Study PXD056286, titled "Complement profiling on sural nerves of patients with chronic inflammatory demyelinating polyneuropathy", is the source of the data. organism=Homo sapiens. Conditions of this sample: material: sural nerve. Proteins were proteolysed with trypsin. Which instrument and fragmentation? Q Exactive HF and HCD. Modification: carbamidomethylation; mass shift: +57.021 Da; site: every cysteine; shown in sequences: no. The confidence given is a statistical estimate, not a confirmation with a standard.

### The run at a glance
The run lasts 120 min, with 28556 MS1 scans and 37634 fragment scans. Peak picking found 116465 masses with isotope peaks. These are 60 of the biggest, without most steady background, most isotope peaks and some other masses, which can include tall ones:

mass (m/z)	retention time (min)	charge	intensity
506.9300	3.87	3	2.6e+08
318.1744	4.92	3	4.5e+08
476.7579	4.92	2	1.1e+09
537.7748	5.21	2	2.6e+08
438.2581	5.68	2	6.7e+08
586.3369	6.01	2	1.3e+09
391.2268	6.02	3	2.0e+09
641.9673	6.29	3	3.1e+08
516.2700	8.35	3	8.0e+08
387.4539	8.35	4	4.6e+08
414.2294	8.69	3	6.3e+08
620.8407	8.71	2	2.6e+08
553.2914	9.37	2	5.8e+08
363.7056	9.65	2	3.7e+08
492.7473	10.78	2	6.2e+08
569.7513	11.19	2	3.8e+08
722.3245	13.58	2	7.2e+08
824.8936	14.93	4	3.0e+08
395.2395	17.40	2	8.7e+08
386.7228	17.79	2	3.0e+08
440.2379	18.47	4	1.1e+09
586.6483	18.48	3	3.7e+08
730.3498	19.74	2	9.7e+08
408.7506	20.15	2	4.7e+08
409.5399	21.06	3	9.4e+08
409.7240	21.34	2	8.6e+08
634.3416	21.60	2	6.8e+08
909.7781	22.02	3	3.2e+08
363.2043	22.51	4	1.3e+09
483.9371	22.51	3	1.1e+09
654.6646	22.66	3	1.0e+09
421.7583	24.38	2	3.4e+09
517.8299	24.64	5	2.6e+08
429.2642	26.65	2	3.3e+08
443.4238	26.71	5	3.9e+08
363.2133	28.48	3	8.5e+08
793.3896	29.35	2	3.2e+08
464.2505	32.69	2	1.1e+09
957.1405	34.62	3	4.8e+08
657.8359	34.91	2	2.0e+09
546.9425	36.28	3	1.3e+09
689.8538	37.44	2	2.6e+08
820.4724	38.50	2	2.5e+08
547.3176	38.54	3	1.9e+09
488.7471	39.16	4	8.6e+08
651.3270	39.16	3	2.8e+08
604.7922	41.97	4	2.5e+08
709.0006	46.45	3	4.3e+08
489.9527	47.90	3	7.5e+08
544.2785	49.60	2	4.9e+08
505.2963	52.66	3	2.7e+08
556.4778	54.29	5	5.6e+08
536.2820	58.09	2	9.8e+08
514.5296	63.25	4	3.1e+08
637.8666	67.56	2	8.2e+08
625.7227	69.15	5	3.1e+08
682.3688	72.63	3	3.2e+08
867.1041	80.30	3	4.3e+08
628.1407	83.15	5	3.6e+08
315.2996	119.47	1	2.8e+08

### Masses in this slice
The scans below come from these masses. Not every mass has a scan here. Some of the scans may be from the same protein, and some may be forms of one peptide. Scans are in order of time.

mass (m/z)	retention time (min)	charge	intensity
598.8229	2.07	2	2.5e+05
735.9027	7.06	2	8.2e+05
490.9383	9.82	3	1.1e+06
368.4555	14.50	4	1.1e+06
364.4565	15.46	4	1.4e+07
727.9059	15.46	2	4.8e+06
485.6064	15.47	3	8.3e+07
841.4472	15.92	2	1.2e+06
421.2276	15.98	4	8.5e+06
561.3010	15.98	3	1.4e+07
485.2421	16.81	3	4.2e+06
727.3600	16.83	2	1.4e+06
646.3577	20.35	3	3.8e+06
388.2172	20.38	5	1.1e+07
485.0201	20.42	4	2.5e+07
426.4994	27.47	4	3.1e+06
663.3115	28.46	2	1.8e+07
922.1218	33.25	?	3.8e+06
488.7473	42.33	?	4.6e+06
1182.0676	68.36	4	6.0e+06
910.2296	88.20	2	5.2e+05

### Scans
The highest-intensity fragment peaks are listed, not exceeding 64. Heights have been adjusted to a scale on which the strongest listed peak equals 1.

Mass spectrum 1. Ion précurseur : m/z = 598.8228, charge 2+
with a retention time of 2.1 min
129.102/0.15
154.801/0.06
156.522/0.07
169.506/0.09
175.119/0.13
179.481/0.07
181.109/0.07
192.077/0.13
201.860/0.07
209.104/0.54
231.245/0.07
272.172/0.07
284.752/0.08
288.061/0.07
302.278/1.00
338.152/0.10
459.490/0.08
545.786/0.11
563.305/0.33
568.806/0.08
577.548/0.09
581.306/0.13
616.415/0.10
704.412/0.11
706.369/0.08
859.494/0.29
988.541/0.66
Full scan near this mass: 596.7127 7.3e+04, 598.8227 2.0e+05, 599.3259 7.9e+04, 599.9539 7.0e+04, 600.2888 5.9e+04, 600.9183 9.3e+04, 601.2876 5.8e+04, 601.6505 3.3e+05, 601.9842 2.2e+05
Sequence: AHENEITKVR (confidence 99%)
Protein: Decorin (DCN, P07585)
Matched peaks: y1 (175.12), y5 (616.42), y7 (859.49), y8 (988.54), y9++ (563.31), b2 (209.10), b3 (338.15), a2 (181.11)

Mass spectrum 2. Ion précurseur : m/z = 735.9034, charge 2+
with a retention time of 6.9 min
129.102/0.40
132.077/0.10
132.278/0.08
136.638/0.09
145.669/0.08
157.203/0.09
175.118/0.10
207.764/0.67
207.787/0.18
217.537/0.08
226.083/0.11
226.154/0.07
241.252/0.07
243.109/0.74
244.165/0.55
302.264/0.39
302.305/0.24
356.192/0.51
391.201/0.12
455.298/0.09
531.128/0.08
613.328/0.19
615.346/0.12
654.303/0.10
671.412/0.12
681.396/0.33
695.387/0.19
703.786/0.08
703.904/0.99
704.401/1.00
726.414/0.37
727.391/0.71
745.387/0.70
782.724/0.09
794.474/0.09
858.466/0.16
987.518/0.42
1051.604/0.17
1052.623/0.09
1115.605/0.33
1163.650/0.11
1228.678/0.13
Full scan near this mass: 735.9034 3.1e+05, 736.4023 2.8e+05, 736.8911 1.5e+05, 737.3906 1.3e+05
Sequence: NQLKELPEKM(ox)PK (confidence 99%)
Protein: Decorin (DCN, P07585)
Matched peaks: y2 (244.17), y3 (391.20), y6 (745.39), y7 (858.47), y8 (987.52), y9 (1115.61), y10 (1228.68), b2 (243.11), b3 (356.19), b5 (613.33), b6 (726.41), y1-H2O (129.10), y2-H2O (226.15), y4-CH4SO (455.30), y6-CH4SO (681.40), y7-CH4SO (794.47), b2-NH3 (226.08), prec-CH4SO++ (703.90), prec-NH3++ (727.39), prec-CH4SO++ isotope (704.40)

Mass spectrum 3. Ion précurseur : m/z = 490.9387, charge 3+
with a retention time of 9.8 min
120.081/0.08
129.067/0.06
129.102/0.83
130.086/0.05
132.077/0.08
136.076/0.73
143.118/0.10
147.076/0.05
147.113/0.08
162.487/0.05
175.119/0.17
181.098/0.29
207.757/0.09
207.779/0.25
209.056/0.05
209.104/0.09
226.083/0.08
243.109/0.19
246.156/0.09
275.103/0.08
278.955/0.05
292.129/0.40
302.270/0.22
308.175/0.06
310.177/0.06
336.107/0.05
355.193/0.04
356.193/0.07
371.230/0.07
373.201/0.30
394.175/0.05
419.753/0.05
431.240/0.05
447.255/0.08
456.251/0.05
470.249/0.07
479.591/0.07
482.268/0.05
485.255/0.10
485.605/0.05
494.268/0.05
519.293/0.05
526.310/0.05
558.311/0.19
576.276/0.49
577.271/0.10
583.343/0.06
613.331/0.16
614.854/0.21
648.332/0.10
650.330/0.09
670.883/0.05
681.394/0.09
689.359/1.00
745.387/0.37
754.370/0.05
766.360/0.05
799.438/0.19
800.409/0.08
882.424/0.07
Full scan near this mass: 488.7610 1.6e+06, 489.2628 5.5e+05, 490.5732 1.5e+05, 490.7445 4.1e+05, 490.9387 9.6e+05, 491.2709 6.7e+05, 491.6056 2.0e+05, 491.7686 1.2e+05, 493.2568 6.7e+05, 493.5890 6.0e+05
Same neutral mass as scan 2, at another charge, but 3 min later. Shared peaks include scan 2's b2, b3, b5 and y6.
Sequence: NQLKELPEKM(ox)PK (confidence 99%)
Protein: Decorin (DCN, P07585)
Matched peaks: y1 (147.11), y4 (519.29), y5 (648.33), y6 (745.39), y6++ (373.20), y8++ (494.27), y9++ (558.31), y10++ (614.85), b2 (243.11), b3 (356.19), b5 (613.33), y1-H2O (129.10), y1-NH3 (130.09), y6-CH4SO (681.39), y9-CH4SO++ (526.31), b2-NH3 (226.08), b6-NH3++ (355.19), prec-NH3+++ (485.26), internal-LKE (371.23)

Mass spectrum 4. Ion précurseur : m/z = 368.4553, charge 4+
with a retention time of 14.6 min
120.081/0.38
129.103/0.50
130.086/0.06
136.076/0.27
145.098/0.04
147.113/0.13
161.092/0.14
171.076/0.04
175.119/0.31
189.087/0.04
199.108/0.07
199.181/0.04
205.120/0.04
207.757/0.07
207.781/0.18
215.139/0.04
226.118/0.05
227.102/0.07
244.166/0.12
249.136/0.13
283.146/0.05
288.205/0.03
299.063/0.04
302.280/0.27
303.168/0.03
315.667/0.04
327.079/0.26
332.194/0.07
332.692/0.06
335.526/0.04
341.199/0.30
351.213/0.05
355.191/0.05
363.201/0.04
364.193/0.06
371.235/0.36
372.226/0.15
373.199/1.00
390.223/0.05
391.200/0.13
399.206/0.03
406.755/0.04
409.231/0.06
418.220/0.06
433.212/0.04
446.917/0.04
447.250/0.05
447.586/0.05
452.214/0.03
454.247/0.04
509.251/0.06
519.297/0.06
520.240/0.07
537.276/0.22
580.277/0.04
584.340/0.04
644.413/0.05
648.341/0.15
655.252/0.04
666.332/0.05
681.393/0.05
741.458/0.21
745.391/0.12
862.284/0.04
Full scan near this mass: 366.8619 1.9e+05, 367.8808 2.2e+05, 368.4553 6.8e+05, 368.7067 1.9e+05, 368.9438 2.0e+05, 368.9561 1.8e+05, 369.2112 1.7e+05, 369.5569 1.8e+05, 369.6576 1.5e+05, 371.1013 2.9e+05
Same neutral mass as scan 2, at another charge, but 8 min later. The peaks in common include scan 2's y2, y3 and y6.
Sequence: NQLKELPEKM(ox)PK (confidence 99%)
Protein: Decorin (DCN, P07585)
Matched peaks: y1 (147.11), y2 (244.17), y3 (391.20), y4 (519.30), y5 (648.34), y6 (745.39), y6++ (373.20), y6+++ (249.14), y1-H2O (129.10), y1-NH3 (130.09), y5-CH4SO (584.34), y5-H2O++ (315.67), y6-CH4SO (681.39), y6-CH4SO++ (341.20), prec-NH3++++ (364.19)

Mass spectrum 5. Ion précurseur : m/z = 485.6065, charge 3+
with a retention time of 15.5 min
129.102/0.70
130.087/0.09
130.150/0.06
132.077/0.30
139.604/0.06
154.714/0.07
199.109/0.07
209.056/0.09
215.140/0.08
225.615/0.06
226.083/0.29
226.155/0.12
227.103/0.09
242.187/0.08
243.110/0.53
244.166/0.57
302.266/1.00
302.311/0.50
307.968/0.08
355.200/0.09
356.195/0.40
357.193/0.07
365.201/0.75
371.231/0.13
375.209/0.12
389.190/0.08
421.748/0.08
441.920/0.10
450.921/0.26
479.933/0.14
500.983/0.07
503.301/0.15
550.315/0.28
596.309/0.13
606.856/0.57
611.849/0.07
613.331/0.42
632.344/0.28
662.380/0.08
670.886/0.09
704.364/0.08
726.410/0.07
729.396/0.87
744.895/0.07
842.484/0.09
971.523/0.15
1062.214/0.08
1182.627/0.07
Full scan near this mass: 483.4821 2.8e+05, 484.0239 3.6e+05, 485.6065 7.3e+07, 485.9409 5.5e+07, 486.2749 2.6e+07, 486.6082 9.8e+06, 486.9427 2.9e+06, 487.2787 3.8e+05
Against scan 4, this peptide measures about 15.99 Da lighter. Recurring here: scan 4's y2. Shifted by that mass, divided by the ion's charge: that scan's y3 to 375.21, y4 to 503.30, y5 to 632.34, y6 to 729.40, y6++ to 365.20.
Sequence: NQLKELPEKMPK (confidence 99%)
Protein: Decorin (DCN, P07585)
Matched peaks: y2 (244.17), y3 (375.21), y4 (503.30), y5 (632.34), y6 (729.40), y6++ (365.20), y7 (842.48), y7++ (421.75), y8 (971.52), y9++ (550.32), y10++ (606.86), y11++ (670.89), b2 (243.11), b3 (356.20), b5 (613.33), b6 (726.41), y1-H2O (129.10), y1-NH3 (130.09), y2-H2O (226.16), y3-H2O (357.19), y11-NH3++ (662.38), b2-NH3 (226.08), b5-NH3 (596.31), b6-NH3++ (355.20), prec-NH3+++ (479.93), internal-PE-CO (199.11), internal-PE (227.10), internal-LK (242.19), internal-LKE (371.23)

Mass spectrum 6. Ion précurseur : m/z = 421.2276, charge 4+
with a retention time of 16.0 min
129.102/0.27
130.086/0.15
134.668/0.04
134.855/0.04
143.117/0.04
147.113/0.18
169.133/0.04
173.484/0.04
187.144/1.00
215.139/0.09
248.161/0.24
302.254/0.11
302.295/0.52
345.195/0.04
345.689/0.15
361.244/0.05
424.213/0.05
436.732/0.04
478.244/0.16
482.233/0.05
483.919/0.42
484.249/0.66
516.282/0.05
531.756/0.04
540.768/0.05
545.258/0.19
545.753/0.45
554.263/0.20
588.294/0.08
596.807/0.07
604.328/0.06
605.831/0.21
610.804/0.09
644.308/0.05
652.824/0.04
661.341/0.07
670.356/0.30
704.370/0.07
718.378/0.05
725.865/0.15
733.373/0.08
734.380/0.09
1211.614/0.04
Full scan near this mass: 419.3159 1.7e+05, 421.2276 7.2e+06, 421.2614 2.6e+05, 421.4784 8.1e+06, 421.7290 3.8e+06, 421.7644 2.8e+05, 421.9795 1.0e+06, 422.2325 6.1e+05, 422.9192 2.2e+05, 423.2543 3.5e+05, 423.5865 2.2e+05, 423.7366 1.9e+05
Sequence: TLQELRAHENEITK (confidence 99%)
Protein: Decorin (DCN, P07585)
Matched peaks: y1 (147.11), y2 (248.16), y3 (361.24), y5 (604.33), y6 (733.37), y10++ (605.83), y11++ (670.36), y12++ (734.38), b2 (215.14), b10++ (596.81), y1-H2O (129.10), y1-NH3 (130.09), y12-NH3++ (725.87), b10-NH3++ (588.29), a2 (187.14)

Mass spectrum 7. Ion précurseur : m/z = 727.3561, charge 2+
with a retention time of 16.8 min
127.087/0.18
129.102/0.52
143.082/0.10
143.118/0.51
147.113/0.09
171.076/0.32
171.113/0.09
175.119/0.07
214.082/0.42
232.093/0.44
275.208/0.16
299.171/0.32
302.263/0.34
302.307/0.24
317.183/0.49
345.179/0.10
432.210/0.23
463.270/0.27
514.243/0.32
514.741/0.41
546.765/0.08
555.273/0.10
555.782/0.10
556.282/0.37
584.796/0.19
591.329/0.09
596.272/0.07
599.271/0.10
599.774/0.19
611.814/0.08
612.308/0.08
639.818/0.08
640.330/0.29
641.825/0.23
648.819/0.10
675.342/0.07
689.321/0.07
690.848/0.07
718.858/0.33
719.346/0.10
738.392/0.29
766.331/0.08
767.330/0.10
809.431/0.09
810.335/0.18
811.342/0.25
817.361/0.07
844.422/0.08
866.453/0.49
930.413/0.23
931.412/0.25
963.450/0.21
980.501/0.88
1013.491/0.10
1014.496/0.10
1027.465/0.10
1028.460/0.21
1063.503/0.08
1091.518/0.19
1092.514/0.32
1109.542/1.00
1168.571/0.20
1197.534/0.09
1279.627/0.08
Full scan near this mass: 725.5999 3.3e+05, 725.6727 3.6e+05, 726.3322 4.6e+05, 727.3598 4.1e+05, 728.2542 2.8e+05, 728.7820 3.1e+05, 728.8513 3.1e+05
Sequence: SSGIENGAFQGMKK (confidence 99%)
Protein: Decorin (DCN, P07585)
Matched peaks: y1 (147.11), y2 (275.21), y4 (463.27), y5 (591.33), y6 (738.39), y7 (809.43), y8 (866.45), y9 (980.50), y10 (1109.54), y10++ (555.27), y11++ (611.81), y12 (1279.63), y12++ (640.33), b3 (232.09), b4 (345.18), y1-H2O (129.10), y10-H2O (1091.52), y10-NH3 (1092.51), y10-NH3++ (546.77), y13-NH3++ (675.34), b3-H2O (214.08), a4 (317.18), prec-NH3++ (718.86), internal-GI-CO (143.12), internal-GI (171.11)

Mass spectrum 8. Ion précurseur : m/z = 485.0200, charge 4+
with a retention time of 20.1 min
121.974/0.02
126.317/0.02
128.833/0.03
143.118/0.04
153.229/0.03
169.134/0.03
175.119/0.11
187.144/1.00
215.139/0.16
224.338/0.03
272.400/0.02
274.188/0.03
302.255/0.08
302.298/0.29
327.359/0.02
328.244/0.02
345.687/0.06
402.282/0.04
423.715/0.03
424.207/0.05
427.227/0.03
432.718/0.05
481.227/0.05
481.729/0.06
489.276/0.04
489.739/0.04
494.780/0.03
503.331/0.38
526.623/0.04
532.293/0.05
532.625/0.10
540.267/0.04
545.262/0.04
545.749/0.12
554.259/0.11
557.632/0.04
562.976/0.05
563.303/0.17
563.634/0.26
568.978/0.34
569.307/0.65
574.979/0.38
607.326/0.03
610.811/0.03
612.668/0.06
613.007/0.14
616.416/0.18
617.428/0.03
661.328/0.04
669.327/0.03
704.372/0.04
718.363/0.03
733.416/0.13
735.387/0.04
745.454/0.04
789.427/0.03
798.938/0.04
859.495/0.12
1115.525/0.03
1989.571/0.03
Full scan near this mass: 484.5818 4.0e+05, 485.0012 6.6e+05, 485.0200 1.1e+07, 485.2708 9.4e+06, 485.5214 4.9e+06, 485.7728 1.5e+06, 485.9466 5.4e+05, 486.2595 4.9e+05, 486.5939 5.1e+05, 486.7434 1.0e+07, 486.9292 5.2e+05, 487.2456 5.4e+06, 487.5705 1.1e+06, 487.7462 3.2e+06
Compared with scan 6, the neutral mass is about 255.17 Da heavier. Recurring here: that scan's b2. Moved by the same mass, divided by the ion's charge: that scan's y1 to 402.28 (y3 here), y2 to 503.33 (y4 here), y3 to 616.42 (y5 here), y5 to 859.50 (y7 here), y10++ to 733.42 (y12++ here).
Sequence: TLQELRAHENEITKVR (confidence 99%)
Protein: Decorin (DCN, P07585)
Matched peaks: y1 (175.12), y2 (274.19), y3 (402.28), y4 (503.33), y5 (616.42), y6 (745.45), y7 (859.50), y8++ (494.78), y9++ (563.30), y12++ (733.42), y12+++ (489.28), y13+++ (532.29), y14+++ (574.98), y15+++ (612.67), b2 (215.14), b11++ (661.33), y13-NH3++ (789.43), a2 (187.14), y13+++ isotope (532.63)

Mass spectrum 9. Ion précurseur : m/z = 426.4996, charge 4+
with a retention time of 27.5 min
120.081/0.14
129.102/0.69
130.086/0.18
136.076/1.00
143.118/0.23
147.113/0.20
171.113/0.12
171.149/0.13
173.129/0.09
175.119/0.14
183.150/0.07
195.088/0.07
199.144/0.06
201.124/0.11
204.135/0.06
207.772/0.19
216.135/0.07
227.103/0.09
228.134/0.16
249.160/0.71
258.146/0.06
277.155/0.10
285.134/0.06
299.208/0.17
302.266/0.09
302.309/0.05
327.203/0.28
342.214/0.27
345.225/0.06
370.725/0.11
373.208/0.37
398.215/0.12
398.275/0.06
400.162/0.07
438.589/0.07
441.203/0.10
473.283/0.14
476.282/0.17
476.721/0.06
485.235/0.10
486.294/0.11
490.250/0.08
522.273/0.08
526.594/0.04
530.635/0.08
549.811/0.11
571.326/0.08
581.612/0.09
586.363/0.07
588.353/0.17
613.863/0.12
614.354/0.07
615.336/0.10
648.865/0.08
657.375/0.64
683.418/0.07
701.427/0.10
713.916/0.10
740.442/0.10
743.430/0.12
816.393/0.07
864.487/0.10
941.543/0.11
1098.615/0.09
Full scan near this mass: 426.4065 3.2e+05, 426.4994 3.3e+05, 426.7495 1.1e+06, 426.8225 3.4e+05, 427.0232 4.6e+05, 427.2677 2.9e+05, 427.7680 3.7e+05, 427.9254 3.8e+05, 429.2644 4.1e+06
Sequence: LYLSKNQLKELPEK (confidence 99%)
Protein: Decorin (DCN, P07585)
Matched peaks: y1 (147.11), y3 (373.21), y4 (486.29), y5 (615.34), y6 (743.43), y9 (1098.62), y9++ (549.81), y10++ (613.86), y11++ (657.38), y11+++ (438.59), y12++ (713.92), y12+++ (476.28), y13+++ (530.64), b2 (277.16), y1-H2O (129.10), y1-NH3 (130.09), y2-H2O (258.15), y11-NH3++ (648.87), a2 (249.16), internal-LS-CO (173.13), internal-LS (201.12), internal-SK (216.14), internal-PE (227.10), Y immonium (136.08)

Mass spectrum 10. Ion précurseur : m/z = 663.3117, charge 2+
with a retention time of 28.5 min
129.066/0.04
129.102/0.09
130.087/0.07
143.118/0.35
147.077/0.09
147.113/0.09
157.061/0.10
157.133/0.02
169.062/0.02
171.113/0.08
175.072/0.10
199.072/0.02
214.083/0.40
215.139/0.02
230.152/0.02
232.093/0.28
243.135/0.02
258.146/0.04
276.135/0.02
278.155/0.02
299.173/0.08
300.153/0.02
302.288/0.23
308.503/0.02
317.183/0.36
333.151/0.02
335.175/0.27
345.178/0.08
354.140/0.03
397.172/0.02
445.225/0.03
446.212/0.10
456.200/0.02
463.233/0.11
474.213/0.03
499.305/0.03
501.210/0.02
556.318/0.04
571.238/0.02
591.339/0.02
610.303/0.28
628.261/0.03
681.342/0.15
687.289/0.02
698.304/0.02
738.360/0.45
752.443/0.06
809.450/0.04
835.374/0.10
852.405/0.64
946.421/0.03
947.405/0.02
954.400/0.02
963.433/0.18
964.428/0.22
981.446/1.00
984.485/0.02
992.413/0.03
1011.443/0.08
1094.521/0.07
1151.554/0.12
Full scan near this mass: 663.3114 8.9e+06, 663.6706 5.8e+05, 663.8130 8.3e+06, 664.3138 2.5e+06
Compared with scan 7, this peptide measures about 128.09 Da lighter. The peaks in common include scan 7's b3, b4 and y1. Shifted by that mass: that scan's y4 to 335.18 (y3 here), y5 to 463.23 (y4 here), y6 to 610.30 (y5 here), y7 to 681.34 (y6 here), y8 to 738.36 (y7 here).
Sequence: SSGIENGAFQGMK (confidence 99%)
Protein: Decorin (DCN, P07585)
Matched peaks: y1 (147.11), y2 (278.16), y3 (335.18), y4 (463.23), y5 (610.30), y6 (681.34), y7 (738.36), y8 (852.41), y9 (981.45), y10 (1094.52), y11 (1151.55), b2 (175.07), b3 (232.09), b4 (345.18), y1-H2O (129.10), y1-NH3 (130.09), y4-H2O (445.23), y4-NH3 (446.21), y8-NH3 (835.37), y9-H2O (963.43), y9-NH3 (964.43), b2-H2O (157.06), b3-H2O (214.08), b6-NH3 (571.24), b7-NH3 (628.26), b8-H2O (698.30), a2 (147.08), a4 (317.18), internal-GA (129.07), internal-GI-CO (143.12), internal-GI (171.11), internal-IE-CO (215.14), internal-IE (243.14), internal-SGI (258.15), internal-FQ (276.14), internal-GIE (300.15)

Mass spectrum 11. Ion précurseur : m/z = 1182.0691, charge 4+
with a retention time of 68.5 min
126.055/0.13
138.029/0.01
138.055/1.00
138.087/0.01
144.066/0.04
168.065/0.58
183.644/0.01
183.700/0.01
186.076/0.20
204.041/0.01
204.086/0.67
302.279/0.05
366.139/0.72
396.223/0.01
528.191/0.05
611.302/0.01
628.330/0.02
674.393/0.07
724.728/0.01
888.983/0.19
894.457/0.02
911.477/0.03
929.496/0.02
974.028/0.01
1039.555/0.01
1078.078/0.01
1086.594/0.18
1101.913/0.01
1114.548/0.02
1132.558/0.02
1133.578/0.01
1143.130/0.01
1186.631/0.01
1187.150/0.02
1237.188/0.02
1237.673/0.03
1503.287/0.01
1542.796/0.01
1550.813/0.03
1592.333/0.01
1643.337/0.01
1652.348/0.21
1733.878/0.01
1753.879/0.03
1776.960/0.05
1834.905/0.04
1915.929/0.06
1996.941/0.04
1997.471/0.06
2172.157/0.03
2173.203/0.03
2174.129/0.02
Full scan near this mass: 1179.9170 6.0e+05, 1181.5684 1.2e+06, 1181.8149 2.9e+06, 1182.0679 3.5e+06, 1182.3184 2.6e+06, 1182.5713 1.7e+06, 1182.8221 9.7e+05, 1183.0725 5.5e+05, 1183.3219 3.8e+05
Sequence: IADTN(HexNAc4Hex5)ITSIPQGLPPSLTELHLDGNKISR as its M+2 isotope (confidence 90%)
Protein: Decorin (DCN, P07585)
Matched peaks: y6 (674.39), y9 (1039.56), y16 (1776.96), y16++ (888.98), y18++ (974.03), y20 (2172.16), y20++ (1086.59), y20+++ (724.73), y21++ (1143.13), y22++ (1186.63), y23++ (1237.19), b6 (628.33), b9 (929.50), y20-NH3++ (1078.08), b6-NH3 (611.30), b9-H2O (911.48), HexNAc fragment oxonium (138.06), HexNAc fragment oxonium (144.07), HexNAc-2H2O oxonium (168.07), HexNAc-H2O oxonium (186.08), HexNAc oxonium (204.09), HexHexNAc oxonium (366.14), Hex2HexNAc oxonium (528.19), Y1+++ (1101.91), Y0++ (1550.81), Y1++ (1652.35), Y3++ (1834.91), internal-IPQG (396.22)

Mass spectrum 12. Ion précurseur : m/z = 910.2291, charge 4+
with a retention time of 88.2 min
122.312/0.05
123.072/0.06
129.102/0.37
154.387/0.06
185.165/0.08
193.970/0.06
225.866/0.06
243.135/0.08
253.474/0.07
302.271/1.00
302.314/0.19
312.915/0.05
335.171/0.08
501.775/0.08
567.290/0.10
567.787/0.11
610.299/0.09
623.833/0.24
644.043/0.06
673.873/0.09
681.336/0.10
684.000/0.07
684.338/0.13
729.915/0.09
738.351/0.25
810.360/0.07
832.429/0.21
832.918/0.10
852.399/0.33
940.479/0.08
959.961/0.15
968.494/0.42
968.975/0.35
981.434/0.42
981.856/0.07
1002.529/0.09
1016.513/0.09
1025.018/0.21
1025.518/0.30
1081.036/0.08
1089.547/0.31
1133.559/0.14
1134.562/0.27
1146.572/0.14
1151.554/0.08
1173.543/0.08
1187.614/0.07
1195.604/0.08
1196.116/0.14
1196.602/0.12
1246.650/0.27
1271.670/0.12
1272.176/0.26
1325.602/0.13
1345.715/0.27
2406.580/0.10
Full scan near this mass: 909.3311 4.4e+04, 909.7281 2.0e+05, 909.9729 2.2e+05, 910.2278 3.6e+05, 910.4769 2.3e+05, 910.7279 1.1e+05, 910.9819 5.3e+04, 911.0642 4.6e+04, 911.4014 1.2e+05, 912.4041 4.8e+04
Sequence: KVTFNGLNQMIVIELGTN(deam)PLKSSGIENGAFQGMK as its M+1 isotope (confidence 50%) / KVTFNGLNQMIVIELGTNPLKSSGIENGAFQGMK as its M+2 isotope (confidence 40%)
The extra dalton could be deamidation or an isotope peak.
Protein: Decorin (DCN, P07585)
Matched peaks (best match): y3 (335.17), y5 (610.30), y6 (681.34), y7 (738.35), y8 (852.40), y9 (981.43), y11 (1151.55), y13 (1325.60), y16++ (832.43), y18++ (940.48), y19++ (968.98), y20++ (1025.52), y20+++ (684.00), y22++ (1146.57), y23++ (1196.12), y29+++ (1016.51), b9 (1002.53), b9++ (501.78), b10 (1133.56), b10++ (567.29), b11 (1246.65), b11++ (623.83), b12 (1345.72), b13++ (729.92), b24++ (1272.18), y1-H2O (129.10), y19-H2O++ (959.96), y21-H2O++ (1081.04), y23-NH3++ (1187.61), internal-IE (243.14), b10++ isotope (567.79), y20+++ isotope (684.34), b10 isotope (1134.56)

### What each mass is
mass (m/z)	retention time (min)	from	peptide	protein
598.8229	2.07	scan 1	AHENEITKVR	DCN
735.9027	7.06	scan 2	NQLKELPEKM(ox)PK	DCN
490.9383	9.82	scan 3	NQLKELPEKM(ox)PK	DCN
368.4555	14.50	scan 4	NQLKELPEKM(ox)PK	DCN
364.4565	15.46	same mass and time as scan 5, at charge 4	NQLKELPEKMPK	DCN
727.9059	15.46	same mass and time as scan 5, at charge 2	NQLKELPEKMPK	DCN
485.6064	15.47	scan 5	NQLKELPEKMPK	DCN
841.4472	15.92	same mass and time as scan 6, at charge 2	TLQELRAHENEITK	DCN
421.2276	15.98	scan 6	TLQELRAHENEITK	DCN
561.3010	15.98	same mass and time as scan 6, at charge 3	TLQELRAHENEITK	DCN
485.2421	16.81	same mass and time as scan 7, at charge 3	SSGIENGAFQGMKK	DCN
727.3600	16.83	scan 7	SSGIENGAFQGMKK	DCN
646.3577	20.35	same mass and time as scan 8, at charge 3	TLQELRAHENEITKVR	DCN
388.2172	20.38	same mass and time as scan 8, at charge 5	TLQELRAHENEITKVR	DCN
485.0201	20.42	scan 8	TLQELRAHENEITKVR	DCN
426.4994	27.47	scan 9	LYLSKNQLKELPEK	DCN
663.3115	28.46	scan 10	SSGIENGAFQGMK	DCN
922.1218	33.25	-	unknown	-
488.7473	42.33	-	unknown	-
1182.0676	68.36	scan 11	IADTN(HexNAc4Hex5)ITSIPQGLPPSLTELHLDGNKISR as its M+2 isotope	DCN
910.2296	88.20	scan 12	KVTFNGLNQMIVIELGTN(deam)PLKSSGIENGAFQGMK as its M+1 isotope (uncertain)	DCN

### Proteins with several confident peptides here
- Scans 1, 2, 3, 4, 5, 6, 7, 8, 9, 10, 11 and 12: 9 peptides of Decorin (DCN, P07585). These scans cover residues 134-201 and 207-235 of its 359 residues.